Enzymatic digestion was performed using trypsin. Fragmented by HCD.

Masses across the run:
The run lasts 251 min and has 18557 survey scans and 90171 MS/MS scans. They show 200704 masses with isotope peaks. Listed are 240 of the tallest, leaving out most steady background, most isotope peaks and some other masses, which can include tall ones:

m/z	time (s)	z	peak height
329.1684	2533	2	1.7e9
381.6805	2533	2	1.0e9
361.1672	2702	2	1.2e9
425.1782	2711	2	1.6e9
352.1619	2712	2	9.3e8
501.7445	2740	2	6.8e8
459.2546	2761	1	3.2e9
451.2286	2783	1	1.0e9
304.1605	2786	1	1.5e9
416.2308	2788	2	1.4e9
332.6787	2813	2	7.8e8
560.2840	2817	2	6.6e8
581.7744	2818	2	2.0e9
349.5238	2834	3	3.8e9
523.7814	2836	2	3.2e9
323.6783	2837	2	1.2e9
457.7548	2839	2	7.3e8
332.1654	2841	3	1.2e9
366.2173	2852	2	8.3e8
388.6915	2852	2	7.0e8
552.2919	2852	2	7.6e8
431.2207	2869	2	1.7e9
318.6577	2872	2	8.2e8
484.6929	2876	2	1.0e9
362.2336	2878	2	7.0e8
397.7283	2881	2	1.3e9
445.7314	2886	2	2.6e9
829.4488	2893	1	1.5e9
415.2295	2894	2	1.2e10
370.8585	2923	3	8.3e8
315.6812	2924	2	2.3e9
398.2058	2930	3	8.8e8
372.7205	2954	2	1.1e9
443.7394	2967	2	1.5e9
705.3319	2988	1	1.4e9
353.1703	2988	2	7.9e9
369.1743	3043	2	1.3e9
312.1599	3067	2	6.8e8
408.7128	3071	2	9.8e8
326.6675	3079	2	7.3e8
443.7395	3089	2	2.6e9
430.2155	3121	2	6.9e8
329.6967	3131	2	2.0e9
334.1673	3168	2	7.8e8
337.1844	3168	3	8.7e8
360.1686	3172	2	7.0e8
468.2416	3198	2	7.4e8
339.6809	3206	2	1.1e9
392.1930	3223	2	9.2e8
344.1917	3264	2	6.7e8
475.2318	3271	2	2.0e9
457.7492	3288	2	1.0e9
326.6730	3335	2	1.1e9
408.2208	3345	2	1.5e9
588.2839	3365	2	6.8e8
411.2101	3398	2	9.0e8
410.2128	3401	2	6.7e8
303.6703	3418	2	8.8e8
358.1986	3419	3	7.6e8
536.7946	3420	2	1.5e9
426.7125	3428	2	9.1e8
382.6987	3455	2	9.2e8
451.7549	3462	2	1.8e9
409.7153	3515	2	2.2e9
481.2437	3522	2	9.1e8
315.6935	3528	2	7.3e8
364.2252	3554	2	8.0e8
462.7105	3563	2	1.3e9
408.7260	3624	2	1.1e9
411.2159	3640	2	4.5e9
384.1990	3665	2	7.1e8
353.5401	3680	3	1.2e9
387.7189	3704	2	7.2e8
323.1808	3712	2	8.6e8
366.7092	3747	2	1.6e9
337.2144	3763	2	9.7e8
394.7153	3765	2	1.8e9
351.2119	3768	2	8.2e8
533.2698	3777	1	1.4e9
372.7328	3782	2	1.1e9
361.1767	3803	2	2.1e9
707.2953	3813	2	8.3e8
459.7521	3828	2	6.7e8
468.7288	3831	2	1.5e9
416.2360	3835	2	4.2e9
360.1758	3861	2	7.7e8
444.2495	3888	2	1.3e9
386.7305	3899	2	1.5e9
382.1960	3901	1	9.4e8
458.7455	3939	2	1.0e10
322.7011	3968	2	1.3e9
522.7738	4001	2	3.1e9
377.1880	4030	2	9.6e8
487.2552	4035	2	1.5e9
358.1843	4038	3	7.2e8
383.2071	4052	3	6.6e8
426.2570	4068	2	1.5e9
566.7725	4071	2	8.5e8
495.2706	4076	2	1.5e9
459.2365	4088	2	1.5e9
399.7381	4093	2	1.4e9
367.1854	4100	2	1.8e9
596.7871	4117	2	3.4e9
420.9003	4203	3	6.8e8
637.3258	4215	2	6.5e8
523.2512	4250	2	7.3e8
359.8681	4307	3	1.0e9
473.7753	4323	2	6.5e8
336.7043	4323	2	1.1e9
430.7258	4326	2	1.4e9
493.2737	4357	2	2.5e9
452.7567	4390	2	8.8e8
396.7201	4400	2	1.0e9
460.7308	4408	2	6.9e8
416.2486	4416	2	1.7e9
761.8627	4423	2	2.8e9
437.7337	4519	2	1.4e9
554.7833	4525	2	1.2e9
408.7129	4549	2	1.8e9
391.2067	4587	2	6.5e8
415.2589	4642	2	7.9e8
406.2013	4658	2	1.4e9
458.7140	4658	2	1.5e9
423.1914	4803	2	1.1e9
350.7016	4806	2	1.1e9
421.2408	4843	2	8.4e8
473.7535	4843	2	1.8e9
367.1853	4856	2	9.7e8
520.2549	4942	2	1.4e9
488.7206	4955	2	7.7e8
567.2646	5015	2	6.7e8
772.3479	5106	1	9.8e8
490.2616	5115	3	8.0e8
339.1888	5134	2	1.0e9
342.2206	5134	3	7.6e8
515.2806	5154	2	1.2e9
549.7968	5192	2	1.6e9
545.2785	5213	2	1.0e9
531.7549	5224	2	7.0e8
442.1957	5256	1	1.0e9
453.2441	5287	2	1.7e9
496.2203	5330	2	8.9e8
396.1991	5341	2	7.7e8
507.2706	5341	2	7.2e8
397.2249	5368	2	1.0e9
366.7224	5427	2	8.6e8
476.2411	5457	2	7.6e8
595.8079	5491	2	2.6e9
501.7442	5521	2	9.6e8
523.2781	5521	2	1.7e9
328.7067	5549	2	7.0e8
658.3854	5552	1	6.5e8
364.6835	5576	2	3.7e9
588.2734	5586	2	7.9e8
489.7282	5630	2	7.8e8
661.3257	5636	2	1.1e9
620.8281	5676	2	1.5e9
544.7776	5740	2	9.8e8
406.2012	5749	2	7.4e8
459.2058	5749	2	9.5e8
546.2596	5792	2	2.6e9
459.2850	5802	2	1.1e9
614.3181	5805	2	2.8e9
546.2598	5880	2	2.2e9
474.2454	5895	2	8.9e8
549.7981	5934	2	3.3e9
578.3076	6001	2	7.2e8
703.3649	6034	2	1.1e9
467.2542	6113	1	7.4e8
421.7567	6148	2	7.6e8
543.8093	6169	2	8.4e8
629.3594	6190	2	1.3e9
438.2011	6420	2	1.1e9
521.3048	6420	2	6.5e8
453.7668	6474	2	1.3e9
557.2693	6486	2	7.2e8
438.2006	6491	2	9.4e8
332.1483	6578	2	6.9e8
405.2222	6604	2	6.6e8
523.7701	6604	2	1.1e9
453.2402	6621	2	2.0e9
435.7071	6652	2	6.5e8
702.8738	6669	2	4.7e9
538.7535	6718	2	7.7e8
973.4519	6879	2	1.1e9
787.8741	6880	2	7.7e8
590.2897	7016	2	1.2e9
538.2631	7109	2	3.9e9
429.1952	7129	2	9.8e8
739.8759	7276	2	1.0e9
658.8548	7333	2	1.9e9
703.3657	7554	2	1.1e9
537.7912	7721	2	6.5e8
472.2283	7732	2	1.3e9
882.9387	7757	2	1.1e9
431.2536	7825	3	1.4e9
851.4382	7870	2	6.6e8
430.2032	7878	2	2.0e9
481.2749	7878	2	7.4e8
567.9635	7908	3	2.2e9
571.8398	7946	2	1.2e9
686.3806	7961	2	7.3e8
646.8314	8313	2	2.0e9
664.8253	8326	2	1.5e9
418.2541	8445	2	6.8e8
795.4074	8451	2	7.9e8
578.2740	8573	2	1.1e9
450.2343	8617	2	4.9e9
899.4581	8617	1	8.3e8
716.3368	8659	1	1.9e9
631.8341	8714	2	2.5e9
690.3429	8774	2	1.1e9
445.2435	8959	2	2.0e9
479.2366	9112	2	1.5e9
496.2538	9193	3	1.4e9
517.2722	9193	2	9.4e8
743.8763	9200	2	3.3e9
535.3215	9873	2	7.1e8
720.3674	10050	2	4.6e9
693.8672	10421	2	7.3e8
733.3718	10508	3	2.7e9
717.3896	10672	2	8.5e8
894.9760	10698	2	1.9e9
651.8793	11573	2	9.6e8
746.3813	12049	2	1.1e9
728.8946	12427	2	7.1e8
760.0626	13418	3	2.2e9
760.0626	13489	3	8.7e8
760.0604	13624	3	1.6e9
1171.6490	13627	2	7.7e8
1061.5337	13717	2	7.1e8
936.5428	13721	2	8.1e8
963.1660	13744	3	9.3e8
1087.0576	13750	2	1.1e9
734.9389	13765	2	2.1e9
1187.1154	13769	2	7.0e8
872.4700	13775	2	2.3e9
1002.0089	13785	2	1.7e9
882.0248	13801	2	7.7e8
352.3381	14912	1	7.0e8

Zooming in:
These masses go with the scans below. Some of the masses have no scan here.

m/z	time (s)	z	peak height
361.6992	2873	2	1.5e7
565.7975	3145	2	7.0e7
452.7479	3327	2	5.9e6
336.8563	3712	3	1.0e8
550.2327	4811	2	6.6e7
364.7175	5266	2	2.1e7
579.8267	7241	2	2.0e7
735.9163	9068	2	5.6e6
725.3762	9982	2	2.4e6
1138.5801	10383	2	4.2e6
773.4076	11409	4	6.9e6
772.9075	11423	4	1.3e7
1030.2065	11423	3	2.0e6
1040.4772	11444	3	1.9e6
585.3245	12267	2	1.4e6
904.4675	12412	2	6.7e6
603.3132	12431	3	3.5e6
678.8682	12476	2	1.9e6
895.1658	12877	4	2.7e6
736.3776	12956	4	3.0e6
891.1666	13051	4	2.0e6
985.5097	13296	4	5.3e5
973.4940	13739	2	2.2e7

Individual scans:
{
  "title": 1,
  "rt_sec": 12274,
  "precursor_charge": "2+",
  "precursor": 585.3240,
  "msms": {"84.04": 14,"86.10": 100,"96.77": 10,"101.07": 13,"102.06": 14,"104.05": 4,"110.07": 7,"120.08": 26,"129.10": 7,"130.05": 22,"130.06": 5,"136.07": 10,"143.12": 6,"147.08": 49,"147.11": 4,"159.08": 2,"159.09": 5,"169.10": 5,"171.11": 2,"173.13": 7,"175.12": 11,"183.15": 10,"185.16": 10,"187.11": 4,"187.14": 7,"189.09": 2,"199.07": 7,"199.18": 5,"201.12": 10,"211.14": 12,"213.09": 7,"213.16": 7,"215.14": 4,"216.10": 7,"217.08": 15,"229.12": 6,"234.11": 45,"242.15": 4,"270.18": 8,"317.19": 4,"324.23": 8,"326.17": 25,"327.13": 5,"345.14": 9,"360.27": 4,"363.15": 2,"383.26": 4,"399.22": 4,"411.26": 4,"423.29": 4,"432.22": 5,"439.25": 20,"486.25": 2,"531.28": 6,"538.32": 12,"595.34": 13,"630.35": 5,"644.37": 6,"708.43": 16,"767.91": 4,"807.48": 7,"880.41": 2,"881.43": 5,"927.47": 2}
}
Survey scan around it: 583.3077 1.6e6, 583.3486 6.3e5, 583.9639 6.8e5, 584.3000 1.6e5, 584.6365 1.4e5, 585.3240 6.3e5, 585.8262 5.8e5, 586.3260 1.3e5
Suggested sequence: DPILVGIVESQ
Assignment confidence: secure, 99%
Annotation:
84.04  imm E-H2O
86.10  imm L/I
101.07  imm Q
102.06  imm E
130.05  y(1)-NH3
143.12  int. GI-CO
147.08  y(1)
171.11  int. GI
183.15  int. PI-CO
185.16  int. LV-CO
201.12  int. VE-CO
211.14  int. PI
213.09  b(2)
213.16  int. LV
216.10  y(2)-H2O
217.08  y(2)-NH3
229.12  int. VE
234.11  y(2)
270.18  int. LVG
324.23  int. PIL
326.17  b(3)
345.14  y(3)-H2O
363.15  y(3)
383.26  int. ILVG
399.22  int. GIVE
411.26  a(4)
423.29  int. PILV
439.25  b(4)
538.32  b(5)
595.34  b(6)
708.43  b(7)

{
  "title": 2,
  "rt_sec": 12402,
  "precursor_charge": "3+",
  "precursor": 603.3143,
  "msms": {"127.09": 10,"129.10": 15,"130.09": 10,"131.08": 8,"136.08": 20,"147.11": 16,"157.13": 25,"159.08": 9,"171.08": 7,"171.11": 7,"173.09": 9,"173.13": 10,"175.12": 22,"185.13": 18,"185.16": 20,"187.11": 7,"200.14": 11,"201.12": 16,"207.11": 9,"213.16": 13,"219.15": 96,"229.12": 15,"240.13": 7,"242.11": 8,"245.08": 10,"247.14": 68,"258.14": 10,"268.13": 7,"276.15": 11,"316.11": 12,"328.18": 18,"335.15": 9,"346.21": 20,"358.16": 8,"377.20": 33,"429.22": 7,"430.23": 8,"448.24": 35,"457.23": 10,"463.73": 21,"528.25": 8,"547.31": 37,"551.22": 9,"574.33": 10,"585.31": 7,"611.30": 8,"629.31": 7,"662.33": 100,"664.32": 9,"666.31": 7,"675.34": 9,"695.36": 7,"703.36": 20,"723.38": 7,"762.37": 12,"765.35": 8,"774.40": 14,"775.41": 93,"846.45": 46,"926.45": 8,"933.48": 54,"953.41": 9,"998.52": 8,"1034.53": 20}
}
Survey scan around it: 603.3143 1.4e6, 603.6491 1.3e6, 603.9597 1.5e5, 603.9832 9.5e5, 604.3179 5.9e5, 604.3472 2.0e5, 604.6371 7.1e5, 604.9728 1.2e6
Suggested sequence: FVVLDEATSALDVATEK
Assignment confidence: secure, 99%
Annotation:
129.10  y(1)-H2O
130.09  y(1)-NH3
131.08  int. SA-CO
147.11  y(1)
157.13  int. AL-CO
159.08  int. SA
171.11  int. VA
173.09  int. AT
185.13  int. AL
185.16  int. VL-CO
201.12  int. LD-CO
213.16  int. VL
219.15  a(2)
229.12  int. LD
245.08  int. DE
247.14  b(2)
258.14  y(2)-H2O
276.15  y(2)
316.11  int. DEA
328.18  int. VLD
346.21  b(3)
358.16  int. LDE
377.20  y(3)
448.24  y(4)
457.23  int. VLDE
547.31  y(5)
574.33  b(5)
662.33  y(6)
666.31  y(13)-H2O^2+
703.36  b(6)
774.40  b(7)
775.41  y(7)
846.45  y(8)
933.48  y(9)
1034.53  y(10)

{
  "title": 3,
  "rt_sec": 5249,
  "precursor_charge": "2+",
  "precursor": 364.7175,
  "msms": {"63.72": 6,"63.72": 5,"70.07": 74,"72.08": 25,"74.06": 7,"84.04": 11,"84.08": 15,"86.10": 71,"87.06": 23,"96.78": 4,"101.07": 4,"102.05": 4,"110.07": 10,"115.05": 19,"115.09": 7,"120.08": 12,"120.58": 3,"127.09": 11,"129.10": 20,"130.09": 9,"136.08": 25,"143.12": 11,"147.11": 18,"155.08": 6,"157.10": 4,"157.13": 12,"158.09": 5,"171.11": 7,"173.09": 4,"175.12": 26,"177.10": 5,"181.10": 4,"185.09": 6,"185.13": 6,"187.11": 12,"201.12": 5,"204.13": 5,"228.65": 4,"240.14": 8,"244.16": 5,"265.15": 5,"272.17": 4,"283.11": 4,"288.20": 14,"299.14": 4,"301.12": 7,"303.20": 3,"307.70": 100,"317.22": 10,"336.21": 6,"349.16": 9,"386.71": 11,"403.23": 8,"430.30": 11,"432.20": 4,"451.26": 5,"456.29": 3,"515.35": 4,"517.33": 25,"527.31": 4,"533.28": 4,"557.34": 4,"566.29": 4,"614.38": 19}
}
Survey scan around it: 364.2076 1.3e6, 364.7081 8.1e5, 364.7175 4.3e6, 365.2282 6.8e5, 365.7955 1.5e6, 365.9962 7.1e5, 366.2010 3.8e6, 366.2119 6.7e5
Suggested sequence: GGPSLGLK
Assignment confidence: secure, 99%
Annotation:
70.07  imm P
84.08  imm K-NH3
86.10  imm L/I
87.06  a(2)
115.05  b(2)
127.09  int. GP-CO
129.10  y(1)-H2O
130.09  y(1)-NH3
143.12  int. LG-CO
147.11  y(1)
155.08  int. GP
157.10  int. PS-CO
171.11  int. LG
185.09  int. PS
201.12  int. SL
299.14  b(4)
307.70  y(6)^2+
317.22  y(3)
336.21  y(7)^2+
430.30  y(4)
517.33  y(5)
614.38  y(6)

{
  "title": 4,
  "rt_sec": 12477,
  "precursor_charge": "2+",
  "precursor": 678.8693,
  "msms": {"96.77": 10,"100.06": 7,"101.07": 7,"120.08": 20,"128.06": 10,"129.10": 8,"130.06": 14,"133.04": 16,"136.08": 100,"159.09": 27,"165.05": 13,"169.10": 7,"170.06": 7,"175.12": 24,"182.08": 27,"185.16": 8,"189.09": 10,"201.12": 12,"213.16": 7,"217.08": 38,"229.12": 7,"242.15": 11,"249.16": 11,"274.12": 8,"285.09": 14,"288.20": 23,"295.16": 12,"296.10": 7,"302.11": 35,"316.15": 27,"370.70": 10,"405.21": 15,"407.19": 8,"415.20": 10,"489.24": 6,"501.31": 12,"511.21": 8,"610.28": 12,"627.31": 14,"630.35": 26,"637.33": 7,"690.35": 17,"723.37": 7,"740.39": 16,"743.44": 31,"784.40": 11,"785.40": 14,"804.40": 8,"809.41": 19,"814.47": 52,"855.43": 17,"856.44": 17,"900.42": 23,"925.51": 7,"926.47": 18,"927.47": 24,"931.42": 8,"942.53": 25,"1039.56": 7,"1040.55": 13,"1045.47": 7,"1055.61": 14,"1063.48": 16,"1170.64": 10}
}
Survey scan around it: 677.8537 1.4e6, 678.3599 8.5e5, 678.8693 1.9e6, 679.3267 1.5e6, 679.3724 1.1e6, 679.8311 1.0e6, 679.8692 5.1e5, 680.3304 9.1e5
Suggested sequence: WDLQAIEVNLR
Assignment confidence: probable, 90%
Annotation:
101.07  imm Q
159.09  imm W
175.12  y(1)
274.12  a(2)
288.20  y(2)
302.11  b(2)
415.20  b(3)
501.31  y(4)
630.35  y(5)
743.44  y(6)
814.47  y(7)
925.51  y(8)-NH3
942.53  y(8)
1055.61  y(9)
1170.64  y(10)
Probable second peptide in the scan: SEVLAAFYADLR [z=2] - b(2) 217.08, b(3) 316.15, y(5) 637.33, y(6) 784.40, y(7) 855.43, y(8) 926.47, y(9) 1039.56

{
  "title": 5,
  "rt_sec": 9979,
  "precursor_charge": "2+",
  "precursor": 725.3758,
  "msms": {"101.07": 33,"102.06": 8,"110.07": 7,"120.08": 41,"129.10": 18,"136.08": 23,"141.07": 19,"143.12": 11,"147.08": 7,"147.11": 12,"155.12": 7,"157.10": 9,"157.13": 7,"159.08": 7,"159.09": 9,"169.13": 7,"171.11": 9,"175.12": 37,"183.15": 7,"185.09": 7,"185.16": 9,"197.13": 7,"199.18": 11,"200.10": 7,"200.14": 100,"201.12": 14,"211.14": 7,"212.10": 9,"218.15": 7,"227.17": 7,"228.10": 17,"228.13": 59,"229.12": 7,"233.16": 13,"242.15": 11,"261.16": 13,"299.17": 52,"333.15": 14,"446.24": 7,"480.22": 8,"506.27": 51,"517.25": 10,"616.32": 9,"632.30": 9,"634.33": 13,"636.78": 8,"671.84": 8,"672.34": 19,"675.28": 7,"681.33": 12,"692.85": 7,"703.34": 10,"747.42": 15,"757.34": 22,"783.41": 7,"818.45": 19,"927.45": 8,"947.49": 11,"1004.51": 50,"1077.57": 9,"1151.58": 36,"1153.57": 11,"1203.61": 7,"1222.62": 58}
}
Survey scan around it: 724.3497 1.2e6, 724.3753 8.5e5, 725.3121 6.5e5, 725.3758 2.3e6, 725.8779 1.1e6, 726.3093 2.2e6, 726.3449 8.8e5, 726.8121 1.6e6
Suggested sequence: [+57.0215]-AVAFGEALQPSFR
Assignment confidence: favoured, 70%
Annotation:
101.07  a(1)
102.06  imm E
120.08  imm F
143.12  int. VA-CO
157.10  int. PS-CO
171.11  int. VA
175.12  y(1)
185.09  int. PS
200.14  a(2)
228.13  b(2)
242.15  int. LQ
299.17  b(3)
446.24  b(4)
506.27  y(4)
616.32  y(5)-H2O
632.30  b(6)
634.33  y(5)
703.34  b(7)
747.42  y(6)
818.45  y(7)
927.45  b(9)-NH3
947.49  y(8)
1004.51  y(9)
1151.58  y(10)
1222.62  y(11)

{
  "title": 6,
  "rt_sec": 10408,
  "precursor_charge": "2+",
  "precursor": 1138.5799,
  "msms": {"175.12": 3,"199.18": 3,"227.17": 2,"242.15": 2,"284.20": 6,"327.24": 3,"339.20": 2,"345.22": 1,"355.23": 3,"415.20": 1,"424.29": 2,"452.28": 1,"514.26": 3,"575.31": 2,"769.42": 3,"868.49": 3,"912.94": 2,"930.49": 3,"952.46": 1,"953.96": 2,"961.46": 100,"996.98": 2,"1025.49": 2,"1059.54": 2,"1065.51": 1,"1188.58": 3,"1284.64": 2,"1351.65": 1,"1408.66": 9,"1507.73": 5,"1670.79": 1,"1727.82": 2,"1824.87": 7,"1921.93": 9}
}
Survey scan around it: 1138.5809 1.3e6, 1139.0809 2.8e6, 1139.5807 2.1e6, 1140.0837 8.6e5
Suggested sequence: LIGAPPGYVGYEEGGQLTEAVR
Assignment confidence: secure, 99%
Annotation:
175.12  y(1)
199.18  a(2)
227.17  b(2)
242.15  int. QL
284.20  b(3)
327.24  a(4)
339.20  int. IGAP
345.22  y(3)
355.23  b(4)
415.20  int. PPGY
424.29  a(5)
452.28  b(5)
514.26  int. PPGYV
575.31  y(5)
769.42  b(8)
868.49  b(9)
912.94  y(17)^2+
930.49  y(9)
952.46  y(18)-H2O^2+
961.46  y(18)^2+
996.98  y(19)^2+
1025.49  y(20)^2+
1059.54  y(10)
1188.58  y(11)
1351.65  y(12)
1408.66  y(13)
1507.73  y(14)
1670.79  y(15)
1727.82  y(16)
1824.87  y(17)
1921.93  y(18)

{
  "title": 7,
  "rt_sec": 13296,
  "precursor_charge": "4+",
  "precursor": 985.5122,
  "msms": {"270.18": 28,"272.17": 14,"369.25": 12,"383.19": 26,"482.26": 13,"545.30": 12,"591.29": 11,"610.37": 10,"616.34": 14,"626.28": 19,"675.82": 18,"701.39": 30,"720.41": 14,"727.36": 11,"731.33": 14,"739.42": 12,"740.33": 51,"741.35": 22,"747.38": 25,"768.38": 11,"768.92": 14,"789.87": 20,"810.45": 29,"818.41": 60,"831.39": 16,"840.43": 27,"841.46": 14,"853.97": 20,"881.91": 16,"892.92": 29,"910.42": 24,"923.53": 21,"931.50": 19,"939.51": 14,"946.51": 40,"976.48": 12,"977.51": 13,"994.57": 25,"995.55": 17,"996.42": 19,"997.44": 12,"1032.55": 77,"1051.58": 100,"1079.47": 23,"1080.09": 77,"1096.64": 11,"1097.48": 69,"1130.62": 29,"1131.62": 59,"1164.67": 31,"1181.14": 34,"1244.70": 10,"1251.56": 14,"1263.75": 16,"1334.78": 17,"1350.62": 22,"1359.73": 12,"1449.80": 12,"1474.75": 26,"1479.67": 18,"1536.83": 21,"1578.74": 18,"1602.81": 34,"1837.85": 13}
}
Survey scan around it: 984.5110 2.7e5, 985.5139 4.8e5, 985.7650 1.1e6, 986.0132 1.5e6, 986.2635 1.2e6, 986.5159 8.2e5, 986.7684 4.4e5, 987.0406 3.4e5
Suggested sequence: TPGHPETFETPGVEVTTGPLGQGISN[+0.9840]AVGLAIAEAHLAAK
Assignment confidence: probable, 90%
Annotation:
270.18  int. VGL
369.25  int. LAIA
383.19  int. PGVE
482.26  int. PGVEV
610.37  y(6)
626.28  b(12)^2+
675.82  b(13)^2+
701.39  y(22)^3+
720.41  y(23)^3+
731.33  b(14)-H2O^2+
739.42  y(7)
740.33  b(14)^2+
768.92  y(16)^2+
789.87  b(15)^2+
810.45  y(8)
831.39  b(16)-H2O^2+
853.97  y(18)^2+
881.91  b(17)-H2O^2+
910.42  b(18)-H2O^2+
923.53  y(9)
946.51  y(20)^2+
994.57  y(10)
996.42  b(9)
1051.58  y(22)^2+
1079.47  b(10)-H2O
1080.09  y(23)^2+
1097.48  b(10)
1130.62  y(24)^2+
1164.67  y(12)
1181.14  y(25)^2+
1251.56  b(12)
1263.75  y(13)
1334.78  y(14)
1350.62  b(13)
1449.80  y(15)
1479.67  b(14)
1536.83  y(16)
1578.74  b(15)
1837.85  b(18)

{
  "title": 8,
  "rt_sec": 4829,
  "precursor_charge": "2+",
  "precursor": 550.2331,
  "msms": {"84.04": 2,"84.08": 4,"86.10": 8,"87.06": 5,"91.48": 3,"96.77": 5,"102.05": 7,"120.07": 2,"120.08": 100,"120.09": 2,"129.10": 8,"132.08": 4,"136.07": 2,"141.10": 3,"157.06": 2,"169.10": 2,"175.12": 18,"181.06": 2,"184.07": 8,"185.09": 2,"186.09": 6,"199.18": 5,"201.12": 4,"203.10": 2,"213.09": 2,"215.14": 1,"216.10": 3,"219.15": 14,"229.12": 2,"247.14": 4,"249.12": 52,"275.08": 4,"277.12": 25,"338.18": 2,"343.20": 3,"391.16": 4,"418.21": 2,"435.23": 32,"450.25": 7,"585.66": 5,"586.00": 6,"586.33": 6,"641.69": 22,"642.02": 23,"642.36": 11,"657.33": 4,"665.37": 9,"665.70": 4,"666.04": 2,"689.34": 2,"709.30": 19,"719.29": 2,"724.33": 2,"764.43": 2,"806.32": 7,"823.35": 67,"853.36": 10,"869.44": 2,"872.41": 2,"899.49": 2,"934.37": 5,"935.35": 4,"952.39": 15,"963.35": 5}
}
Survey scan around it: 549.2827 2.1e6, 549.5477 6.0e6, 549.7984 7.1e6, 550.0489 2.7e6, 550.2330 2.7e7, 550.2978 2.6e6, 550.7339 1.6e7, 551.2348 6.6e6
Suggested sequence: FENC[+57.0215]NPYR
Assignment confidence: secure, 99%
Annotation:
84.04  imm E-H2O
87.06  imm N
102.05  imm E
120.08  imm F
136.07  imm Y
175.12  y(1)
249.12  a(2)
275.08  int. NC[+57.0215]
277.12  b(2)
338.18  y(2)
391.16  b(3)
418.21  y(3)-NH3
435.23  y(3)
709.30  y(5)
806.32  y(6)-NH3
823.35  y(6)
935.35  y(7)-NH3
952.39  y(7)

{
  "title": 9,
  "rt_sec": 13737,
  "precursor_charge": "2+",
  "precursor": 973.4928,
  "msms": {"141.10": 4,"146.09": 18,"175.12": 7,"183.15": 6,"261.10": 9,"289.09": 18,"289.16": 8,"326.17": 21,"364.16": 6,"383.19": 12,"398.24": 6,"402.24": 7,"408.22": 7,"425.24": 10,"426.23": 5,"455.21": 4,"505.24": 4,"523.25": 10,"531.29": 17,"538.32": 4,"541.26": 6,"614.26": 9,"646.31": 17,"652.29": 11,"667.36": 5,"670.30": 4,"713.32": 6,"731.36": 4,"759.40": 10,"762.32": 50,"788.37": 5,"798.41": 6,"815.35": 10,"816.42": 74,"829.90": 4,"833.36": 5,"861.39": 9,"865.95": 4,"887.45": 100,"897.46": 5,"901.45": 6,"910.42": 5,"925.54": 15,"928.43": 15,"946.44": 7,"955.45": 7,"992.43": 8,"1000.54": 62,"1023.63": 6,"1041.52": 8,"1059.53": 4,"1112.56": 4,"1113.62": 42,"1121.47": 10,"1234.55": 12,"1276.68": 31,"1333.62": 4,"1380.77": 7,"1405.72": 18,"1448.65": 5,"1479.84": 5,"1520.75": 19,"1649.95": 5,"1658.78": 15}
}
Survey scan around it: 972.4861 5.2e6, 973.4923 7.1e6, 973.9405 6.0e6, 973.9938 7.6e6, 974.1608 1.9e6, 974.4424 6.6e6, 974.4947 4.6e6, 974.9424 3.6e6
Suggested sequence: GTGPLDEYLIAGLDEINR
Assignment confidence: secure, 99%
Annotation:
175.12  y(1)
289.16  y(2)
326.17  int. PLD
383.19  int. GPLD
398.24  a(5)
402.24  y(3)
408.22  b(5)-H2O
426.23  b(5)
455.21  int. PLDE
523.25  b(6)-H2O
531.29  y(4)
541.26  b(6)
646.31  y(5)
652.29  b(7)-H2O
670.30  b(7)
731.36  int. PLDEYL
759.40  y(6)
798.41  y(7)-H2O
815.35  b(8)-H2O
816.42  y(7)
833.36  b(8)
865.95  y(15)^2+
887.45  y(8)
928.43  b(9)-H2O
946.44  b(9)
1000.54  y(9)
1041.52  b(10)-H2O
1059.53  b(10)
1112.56  b(11)-H2O
1113.62  y(10)
1276.68  y(11)
1405.72  y(12)
1520.75  y(13)

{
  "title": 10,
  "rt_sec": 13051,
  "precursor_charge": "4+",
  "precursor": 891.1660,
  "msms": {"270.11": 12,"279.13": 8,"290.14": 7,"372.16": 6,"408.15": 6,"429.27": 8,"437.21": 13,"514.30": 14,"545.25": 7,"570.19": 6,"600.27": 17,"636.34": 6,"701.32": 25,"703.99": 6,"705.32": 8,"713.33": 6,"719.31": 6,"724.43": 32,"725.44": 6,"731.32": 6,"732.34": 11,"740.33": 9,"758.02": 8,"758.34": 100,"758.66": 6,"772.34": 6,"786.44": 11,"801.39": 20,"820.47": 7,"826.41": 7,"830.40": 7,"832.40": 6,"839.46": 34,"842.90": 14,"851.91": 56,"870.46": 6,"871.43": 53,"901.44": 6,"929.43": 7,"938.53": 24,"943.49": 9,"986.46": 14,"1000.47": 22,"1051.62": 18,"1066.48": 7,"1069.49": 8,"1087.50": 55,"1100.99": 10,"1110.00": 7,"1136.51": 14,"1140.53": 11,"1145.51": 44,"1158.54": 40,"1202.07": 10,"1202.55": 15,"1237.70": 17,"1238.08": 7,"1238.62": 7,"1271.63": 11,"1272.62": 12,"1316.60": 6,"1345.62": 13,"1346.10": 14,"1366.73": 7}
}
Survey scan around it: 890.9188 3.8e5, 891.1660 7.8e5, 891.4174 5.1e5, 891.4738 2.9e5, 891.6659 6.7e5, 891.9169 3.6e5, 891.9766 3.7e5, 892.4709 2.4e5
Suggested sequence: MKDAAIAIANDRN[+0.9840]GITPGDC[+57.0215]SALMSEVGTYFDR at M+1
Assignment confidence: uncertain, 45%
Competing matches: MKDAAIAIAN[+0.9840]DRNGITPGDC[+57.0215]SALMSEVGTYFDR at M+1 (outside chance, 10%)
Annotation (top candidate):
290.14  y(2)
437.21  y(3)
600.27  y(4)
701.32  y(5)
740.33  y(6)-H2O
758.34  y(6)
986.46  y(8)

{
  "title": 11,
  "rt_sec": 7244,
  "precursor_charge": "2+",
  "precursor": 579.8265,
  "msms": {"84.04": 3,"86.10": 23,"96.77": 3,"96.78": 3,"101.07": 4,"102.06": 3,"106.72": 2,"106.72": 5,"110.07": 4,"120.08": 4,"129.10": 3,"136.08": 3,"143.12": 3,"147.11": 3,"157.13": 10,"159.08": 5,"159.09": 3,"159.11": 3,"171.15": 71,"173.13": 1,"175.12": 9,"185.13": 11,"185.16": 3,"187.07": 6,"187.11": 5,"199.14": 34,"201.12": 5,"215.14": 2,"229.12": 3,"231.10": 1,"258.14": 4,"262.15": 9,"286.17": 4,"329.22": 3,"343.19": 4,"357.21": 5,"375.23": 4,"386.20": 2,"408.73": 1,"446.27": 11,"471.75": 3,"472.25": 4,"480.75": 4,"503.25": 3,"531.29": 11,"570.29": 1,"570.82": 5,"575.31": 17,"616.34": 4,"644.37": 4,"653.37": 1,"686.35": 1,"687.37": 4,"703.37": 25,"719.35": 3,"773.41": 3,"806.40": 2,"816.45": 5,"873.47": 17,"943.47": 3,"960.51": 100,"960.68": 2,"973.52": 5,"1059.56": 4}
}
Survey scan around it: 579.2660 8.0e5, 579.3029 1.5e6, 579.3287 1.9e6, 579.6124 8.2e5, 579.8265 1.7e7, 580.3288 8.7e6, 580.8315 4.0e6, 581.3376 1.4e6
Suggested sequence: VVSGLQEAISR
Assignment confidence: secure, 99%
Annotation:
84.04  imm E-H2O
86.10  imm L/I
101.07  imm Q
102.06  imm E
157.13  int. AI-CO
159.11  int. VS-CO
171.15  a(2)
173.13  int. IS-CO
175.12  y(1)
185.13  int. AI
187.11  int. VS
199.14  b(2)
201.12  int. IS
258.14  int. SGL
262.15  y(2)
286.17  b(3)
357.21  int. VSGL
375.23  y(3)
386.20  int. SGLQ
408.73  y(7)^2+
446.27  y(4)
471.75  y(9)-H2O^2+
480.75  y(9)^2+
570.82  prec-H2O^2+
575.31  y(5)
686.35  y(6)-NH3
703.37  y(6)
816.45  y(7)
873.47  y(8)
943.47  y(9)-NH3
960.51  y(9)
1059.56  y(10)

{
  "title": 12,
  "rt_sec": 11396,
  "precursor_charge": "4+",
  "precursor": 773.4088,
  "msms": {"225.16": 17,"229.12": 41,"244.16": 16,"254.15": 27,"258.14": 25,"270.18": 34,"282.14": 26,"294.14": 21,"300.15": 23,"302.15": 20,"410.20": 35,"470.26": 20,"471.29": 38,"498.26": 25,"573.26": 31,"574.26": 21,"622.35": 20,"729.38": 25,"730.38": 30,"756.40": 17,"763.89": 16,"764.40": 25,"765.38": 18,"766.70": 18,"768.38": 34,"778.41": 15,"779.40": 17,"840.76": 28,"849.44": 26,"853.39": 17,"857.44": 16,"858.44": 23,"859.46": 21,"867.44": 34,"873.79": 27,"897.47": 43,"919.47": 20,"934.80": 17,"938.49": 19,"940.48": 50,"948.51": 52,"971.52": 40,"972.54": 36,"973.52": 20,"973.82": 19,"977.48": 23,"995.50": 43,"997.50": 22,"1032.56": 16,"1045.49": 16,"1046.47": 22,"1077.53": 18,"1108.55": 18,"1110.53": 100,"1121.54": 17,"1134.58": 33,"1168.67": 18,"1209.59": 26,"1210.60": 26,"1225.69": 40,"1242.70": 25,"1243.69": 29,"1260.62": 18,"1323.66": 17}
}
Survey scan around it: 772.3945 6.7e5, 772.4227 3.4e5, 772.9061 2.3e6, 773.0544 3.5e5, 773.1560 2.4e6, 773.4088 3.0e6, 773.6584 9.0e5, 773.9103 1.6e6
Suggested sequence: GLLEAVTDRPELLSGLNTVDGAVC[+57.0215]HPGVAK at M+2
Assignment confidence: probable, 90%
Annotation:
254.15  int. PGV
258.14  int. LSG
282.14  int. EAV-H2O
300.15  int. EAV
471.29  y(5)
498.26  y(10)^2+
730.38  y(28)^4+
768.38  y(7)
867.44  y(8)
938.49  y(9)
995.50  y(10)
1110.53  y(11)
1209.59  y(12)
1210.60  y(12) isotope

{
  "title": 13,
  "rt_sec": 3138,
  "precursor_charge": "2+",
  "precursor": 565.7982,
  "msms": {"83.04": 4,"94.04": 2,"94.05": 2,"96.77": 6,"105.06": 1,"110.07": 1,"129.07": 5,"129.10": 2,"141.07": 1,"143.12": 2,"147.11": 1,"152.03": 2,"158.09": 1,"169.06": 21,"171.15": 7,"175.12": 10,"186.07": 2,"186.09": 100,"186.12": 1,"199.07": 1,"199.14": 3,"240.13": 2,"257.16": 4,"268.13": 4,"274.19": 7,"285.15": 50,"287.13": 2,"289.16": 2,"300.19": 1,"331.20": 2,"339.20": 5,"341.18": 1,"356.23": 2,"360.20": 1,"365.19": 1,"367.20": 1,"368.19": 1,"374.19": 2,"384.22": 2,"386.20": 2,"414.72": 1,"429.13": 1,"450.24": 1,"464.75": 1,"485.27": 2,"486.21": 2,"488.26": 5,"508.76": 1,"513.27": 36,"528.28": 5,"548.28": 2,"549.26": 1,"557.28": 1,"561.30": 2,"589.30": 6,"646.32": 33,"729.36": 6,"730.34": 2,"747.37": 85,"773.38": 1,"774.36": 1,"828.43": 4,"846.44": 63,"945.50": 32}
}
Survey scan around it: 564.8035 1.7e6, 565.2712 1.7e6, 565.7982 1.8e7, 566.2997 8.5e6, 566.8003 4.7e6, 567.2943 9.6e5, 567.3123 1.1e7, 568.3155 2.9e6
Suggested sequence: GQVVTGTQANR
Assignment confidence: secure, 99%
Annotation:
158.09  a(2)
169.06  b(2)-NH3
171.15  int. VV-CO
175.12  y(1)
186.09  b(2)
199.14  int. VV
257.16  a(3)
268.13  b(3)-NH3
285.15  b(3)
287.13  int. GTQ
289.16  y(2)
300.19  int. VVT
356.23  a(4)
360.20  y(3)
365.19  y(7)-H2O^2+
367.20  b(4)-NH3
374.19  y(7)^2+
384.22  b(4)
414.72  y(8)-H2O^2+
485.27  b(5)
488.26  y(4)
528.28  y(10)-H2O^2+
557.28  prec-NH3^2+
589.30  y(5)
646.32  y(6)
729.36  y(7)-H2O
730.34  y(7)-NH3
747.37  y(7)
828.43  y(8)-H2O
846.44  y(8)
945.50  y(9)

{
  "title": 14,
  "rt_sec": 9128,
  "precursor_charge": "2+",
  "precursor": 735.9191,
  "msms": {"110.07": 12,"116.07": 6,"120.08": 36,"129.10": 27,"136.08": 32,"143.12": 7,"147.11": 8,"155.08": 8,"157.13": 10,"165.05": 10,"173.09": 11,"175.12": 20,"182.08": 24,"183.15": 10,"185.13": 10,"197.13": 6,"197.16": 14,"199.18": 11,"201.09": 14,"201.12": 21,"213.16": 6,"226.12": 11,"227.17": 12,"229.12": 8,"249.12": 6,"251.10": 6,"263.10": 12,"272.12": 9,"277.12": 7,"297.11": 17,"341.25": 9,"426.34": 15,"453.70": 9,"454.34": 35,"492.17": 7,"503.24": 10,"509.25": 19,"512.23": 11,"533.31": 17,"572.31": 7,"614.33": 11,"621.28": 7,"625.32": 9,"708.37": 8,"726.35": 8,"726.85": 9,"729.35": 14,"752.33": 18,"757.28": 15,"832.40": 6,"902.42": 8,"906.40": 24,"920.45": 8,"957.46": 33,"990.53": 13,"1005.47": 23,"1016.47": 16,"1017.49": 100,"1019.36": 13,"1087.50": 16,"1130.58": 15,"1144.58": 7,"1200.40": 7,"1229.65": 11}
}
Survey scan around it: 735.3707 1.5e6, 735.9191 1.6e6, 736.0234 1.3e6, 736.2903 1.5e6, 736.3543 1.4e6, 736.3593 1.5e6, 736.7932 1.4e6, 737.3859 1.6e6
Suggested sequence: KLVIPPDLAYGER
Assignment confidence: secure, 99%
Annotation:
136.08  imm Y
175.12  y(1)
341.25  b(3)
426.34  a(4)
454.34  b(4)
509.25  y(9)^2+
708.37  y(6)
902.42  y(8)-H2O
920.45  y(8)
1017.49  y(9)
1130.58  y(10)
1229.65  y(11)

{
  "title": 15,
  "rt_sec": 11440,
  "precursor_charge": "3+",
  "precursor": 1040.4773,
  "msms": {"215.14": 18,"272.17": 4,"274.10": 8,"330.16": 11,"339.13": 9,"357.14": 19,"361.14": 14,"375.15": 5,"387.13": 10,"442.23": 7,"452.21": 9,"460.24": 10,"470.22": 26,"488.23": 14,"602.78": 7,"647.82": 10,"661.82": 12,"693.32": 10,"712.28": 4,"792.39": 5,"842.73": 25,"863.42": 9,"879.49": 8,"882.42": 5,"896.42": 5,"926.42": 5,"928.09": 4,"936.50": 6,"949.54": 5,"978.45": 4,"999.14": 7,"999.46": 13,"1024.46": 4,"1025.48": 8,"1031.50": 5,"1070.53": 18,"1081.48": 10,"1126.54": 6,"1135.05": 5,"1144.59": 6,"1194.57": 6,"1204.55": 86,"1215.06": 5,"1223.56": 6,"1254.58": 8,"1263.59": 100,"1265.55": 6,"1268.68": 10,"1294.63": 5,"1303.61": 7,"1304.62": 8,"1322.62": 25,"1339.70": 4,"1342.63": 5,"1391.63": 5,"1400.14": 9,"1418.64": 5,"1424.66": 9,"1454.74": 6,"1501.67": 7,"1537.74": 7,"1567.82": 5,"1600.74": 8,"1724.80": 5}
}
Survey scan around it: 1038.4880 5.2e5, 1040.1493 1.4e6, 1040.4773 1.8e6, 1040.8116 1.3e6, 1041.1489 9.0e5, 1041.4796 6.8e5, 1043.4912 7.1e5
Suggested sequence: TIDGTPHEPFETLVM[+15.9949]DVPEEAVGSC[+57.0215]IEK at M+3
Assignment confidence: probable, 90%
Annotation:
215.14  b(2)
330.16  b(3)
460.24  a(5)
470.22  b(5)-H2O
488.23  b(5)
693.32  y(6)
792.39  y(7)
863.42  y(8)
896.42  y(16)^2+
1537.74  b(14)

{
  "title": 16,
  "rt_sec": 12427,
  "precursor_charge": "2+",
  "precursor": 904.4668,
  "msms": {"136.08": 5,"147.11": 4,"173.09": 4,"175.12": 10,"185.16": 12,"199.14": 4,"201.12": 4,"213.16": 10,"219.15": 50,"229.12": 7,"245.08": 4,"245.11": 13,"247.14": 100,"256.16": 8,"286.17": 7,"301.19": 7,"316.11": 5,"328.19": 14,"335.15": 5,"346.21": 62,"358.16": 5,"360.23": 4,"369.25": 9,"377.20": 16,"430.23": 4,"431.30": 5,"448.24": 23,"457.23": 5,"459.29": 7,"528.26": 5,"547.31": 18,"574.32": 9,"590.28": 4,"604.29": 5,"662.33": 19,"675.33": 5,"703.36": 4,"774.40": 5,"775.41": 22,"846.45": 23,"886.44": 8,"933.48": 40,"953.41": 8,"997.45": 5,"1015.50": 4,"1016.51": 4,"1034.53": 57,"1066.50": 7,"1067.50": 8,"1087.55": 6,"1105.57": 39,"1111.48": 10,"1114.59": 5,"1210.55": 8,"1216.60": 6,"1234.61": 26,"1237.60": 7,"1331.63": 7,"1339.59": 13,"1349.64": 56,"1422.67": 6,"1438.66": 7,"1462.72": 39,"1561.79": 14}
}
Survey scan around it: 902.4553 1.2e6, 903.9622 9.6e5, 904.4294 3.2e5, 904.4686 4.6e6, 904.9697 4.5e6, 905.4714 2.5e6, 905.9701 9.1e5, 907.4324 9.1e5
Same neutral mass as scan 2, in a different charge state and at about the same time. Recurring here: that scan's y(3), y(4), y(5), y(6), y(7), y(8), y(9) and y(10).
Suggested sequence: FVVLDEATSALDVATEK
Assignment confidence: secure, 99%
Annotation:
147.11  y(1)
173.09  int. AT
185.16  int. VL-CO
199.14  int. VV
201.12  int. LD-CO
213.16  int. VL
219.15  a(2)
229.12  int. LD
245.08  int. DE
247.14  b(2)
316.11  int. DEA
328.19  int. VLD
346.21  b(3)
358.16  int. LDE
377.20  y(3)
431.30  a(4)
448.24  y(4)
457.23  int. VLDE
459.29  b(4)
547.31  y(5)
574.32  b(5)
662.33  y(6)
703.36  b(6)
774.40  b(7)
775.41  y(7)
846.45  y(8)
933.48  y(9)
1015.50  b(10)-H2O
1016.51  y(10)-H2O
1034.53  y(10)
1087.55  y(11)-H2O
1105.57  y(11)
1216.60  y(12)-H2O
1234.61  y(12)
1331.63  y(13)-H2O
1349.64  y(13)
1462.72  y(14)
1561.79  y(15)

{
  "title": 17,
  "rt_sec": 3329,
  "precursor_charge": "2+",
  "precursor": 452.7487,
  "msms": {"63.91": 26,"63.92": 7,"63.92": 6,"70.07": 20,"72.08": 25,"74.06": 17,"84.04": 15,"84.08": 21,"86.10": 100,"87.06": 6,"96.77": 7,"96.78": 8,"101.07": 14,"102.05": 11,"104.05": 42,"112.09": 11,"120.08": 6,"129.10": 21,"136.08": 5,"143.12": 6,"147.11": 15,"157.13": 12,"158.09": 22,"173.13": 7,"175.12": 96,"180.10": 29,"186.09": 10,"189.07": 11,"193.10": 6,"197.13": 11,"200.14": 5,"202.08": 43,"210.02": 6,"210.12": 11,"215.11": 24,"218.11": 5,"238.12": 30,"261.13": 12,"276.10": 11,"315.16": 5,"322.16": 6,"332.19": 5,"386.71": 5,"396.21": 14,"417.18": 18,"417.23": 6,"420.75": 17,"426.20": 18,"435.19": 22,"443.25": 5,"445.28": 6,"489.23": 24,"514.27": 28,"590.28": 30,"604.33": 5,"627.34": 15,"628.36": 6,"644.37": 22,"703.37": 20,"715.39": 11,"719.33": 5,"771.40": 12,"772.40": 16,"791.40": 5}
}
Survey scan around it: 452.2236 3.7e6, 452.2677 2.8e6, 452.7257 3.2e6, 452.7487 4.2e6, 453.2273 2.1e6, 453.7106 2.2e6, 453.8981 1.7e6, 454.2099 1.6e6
Suggested sequence: IM[+15.9949]QAINAK
Assignment confidence: secure, 98%
Annotation:
84.04  imm Q-NH3
84.08  imm K-NH3
86.10  imm L/I
87.06  imm N
101.07  imm Q
104.05  imm M
129.10  y(1)-H2O
147.11  y(1)
197.13  b(2)-CH4SO
200.14  y(2)-H2O
261.13  b(2)
315.16  y(3)-NH3
332.19  y(3)
396.21  y(7)^2+
420.75  prec-CH4SO^2+
445.28  y(4)
627.34  y(6)-NH3
644.37  y(6)
791.40  y(7)

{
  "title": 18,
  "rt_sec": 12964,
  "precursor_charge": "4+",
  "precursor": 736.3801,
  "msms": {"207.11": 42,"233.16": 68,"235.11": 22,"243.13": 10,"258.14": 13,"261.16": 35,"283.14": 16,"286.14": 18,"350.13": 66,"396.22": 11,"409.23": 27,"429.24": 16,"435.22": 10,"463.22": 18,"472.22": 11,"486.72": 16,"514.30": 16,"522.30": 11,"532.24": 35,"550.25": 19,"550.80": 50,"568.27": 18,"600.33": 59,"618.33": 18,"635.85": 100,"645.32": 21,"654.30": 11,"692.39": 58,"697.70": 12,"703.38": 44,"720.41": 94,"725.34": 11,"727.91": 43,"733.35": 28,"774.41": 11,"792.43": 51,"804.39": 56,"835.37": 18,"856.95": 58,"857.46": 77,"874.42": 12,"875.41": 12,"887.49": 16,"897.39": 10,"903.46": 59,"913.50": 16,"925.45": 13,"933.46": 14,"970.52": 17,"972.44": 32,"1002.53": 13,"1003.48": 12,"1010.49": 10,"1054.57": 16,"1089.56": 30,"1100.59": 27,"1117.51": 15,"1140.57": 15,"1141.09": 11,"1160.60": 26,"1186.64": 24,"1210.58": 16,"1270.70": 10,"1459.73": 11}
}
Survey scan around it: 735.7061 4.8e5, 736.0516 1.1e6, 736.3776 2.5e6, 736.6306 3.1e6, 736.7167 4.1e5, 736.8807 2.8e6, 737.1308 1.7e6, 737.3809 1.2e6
Suggested sequence: no peptide assigned

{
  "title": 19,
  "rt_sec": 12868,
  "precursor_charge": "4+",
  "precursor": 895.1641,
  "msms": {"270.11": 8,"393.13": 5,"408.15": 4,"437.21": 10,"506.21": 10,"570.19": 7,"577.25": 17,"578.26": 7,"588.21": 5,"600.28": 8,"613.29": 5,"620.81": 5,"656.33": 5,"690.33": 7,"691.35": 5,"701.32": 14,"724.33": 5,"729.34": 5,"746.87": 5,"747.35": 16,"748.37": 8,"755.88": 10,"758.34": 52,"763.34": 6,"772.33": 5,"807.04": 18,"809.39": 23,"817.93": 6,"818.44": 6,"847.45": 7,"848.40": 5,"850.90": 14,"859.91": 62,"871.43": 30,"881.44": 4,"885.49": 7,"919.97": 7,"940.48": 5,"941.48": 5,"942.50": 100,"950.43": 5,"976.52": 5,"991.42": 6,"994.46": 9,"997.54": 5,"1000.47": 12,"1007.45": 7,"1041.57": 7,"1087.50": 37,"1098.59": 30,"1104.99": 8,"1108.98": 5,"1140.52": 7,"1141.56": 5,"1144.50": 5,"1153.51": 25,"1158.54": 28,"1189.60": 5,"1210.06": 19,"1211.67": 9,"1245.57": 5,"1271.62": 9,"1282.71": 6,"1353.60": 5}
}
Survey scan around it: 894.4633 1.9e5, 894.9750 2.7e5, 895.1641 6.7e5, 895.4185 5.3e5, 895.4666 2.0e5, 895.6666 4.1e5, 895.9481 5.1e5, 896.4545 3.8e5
Suggested sequence: MKDAAIAIANDRN[+0.9840]GITPGDC[+57.0215]SALM[+15.9949]SEVGTYFDR at M+1
Assignment confidence: uncertain, 45%
Competing matches: MKDAAIAIAN[+0.9840]DRNGITPGDC[+57.0215]SALM[+15.9949]SEVGTYFDR at M+1 (outside chance, 10%)
Annotation (top candidate):
437.21  y(3)
600.28  y(4)
613.29  b(6)-NH3
701.32  y(5)
758.34  y(6)
885.49  b(9)

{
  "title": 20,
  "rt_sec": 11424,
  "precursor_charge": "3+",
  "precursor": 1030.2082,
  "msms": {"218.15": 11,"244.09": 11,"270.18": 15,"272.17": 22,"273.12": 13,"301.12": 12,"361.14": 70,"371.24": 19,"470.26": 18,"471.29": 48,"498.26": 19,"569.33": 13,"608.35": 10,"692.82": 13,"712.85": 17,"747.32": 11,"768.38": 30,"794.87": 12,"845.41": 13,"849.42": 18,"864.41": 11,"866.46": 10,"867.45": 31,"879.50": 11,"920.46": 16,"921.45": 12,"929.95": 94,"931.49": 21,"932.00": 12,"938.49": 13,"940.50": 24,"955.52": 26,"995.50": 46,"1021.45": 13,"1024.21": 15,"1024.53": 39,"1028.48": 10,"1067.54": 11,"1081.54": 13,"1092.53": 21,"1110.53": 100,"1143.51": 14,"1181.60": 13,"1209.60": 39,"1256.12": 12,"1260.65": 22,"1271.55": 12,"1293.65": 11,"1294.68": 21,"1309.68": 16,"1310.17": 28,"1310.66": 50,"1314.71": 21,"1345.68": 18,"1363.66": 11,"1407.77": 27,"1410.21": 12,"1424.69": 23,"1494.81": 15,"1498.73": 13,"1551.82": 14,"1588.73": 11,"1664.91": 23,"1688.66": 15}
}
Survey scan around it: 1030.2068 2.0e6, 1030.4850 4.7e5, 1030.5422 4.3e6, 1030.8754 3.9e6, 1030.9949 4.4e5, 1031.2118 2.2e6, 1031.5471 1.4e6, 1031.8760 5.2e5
Suggested sequence: GLLEAVTDRPELLSGLNTVDGAVC[+57.0215]HPGVAK
Assignment confidence: secure, 99%
Annotation:
218.15  y(2)
244.09  int. DGA
471.29  y(5)
498.26  y(10)^2+
608.35  y(6)
712.85  y(14)^2+
768.38  y(7)
867.45  y(8)
921.45  y(9)-NH3
931.49  b(18)-H2O^2+
932.00  b(18)-NH3^2+
938.49  y(9)
940.50  b(18)^2+
955.52  b(9)
995.50  y(10)
1024.21  prec-H2O^3+
1024.53  prec-NH3^3+
1067.54  y(21)^2+
1092.53  y(11)-H2O
1110.53  y(11)
1181.60  b(11)
1209.60  y(12)
1294.68  b(12)
1309.68  b(25)^2+
1310.17  b(25)^2+ isotope
1310.66  y(13)
1407.77  b(13)
1424.69  y(14)
1494.81  b(14)
1551.82  b(15)
1664.91  b(16)

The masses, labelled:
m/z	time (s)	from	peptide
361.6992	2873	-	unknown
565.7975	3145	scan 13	GQVVTGTQANR
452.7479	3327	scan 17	IM[+15.9949]QAINAK
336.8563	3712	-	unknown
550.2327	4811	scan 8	FENC[+57.0215]NPYR
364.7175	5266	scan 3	GGPSLGLK
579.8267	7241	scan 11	VVSGLQEAISR
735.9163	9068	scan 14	KLVIPPDLAYGER
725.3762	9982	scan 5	[+57.0215]-AVAFGEALQPSFR (uncertain)
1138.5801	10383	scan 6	LIGAPPGYVGYEEGGQLTEAVR
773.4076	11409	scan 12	GLLEAVTDRPELLSGLNTVDGAVC[+57.0215]HPGVAK at M+2
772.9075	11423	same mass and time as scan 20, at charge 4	GLLEAVTDRPELLSGLNTVDGAVC[+57.0215]HPGVAK
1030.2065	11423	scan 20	GLLEAVTDRPELLSGLNTVDGAVC[+57.0215]HPGVAK
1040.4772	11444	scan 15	TIDGTPHEPFETLVM[+15.9949]DVPEEAVGSC[+57.0215]IEK at M+3
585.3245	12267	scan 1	DPILVGIVESQ
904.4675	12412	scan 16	FVVLDEATSALDVATEK
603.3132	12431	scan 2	FVVLDEATSALDVATEK
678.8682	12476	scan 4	WDLQAIEVNLR
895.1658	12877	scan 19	MKDAAIAIANDRN[+0.9840]GITPGDC[+57.0215]SALM[+15.9949]SEVGTYFDR at M+1 (only a guess)
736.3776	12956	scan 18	unknown
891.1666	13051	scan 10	MKDAAIAIANDRN[+0.9840]GITPGDC[+57.0215]SALMSEVGTYFDR at M+1 (only a guess)
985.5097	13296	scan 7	TPGHPETFETPGVEVTTGPLGQGISN[+0.9840]AVGLAIAEAHLAAK
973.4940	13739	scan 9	GTGPLDEYLIAGLDEINR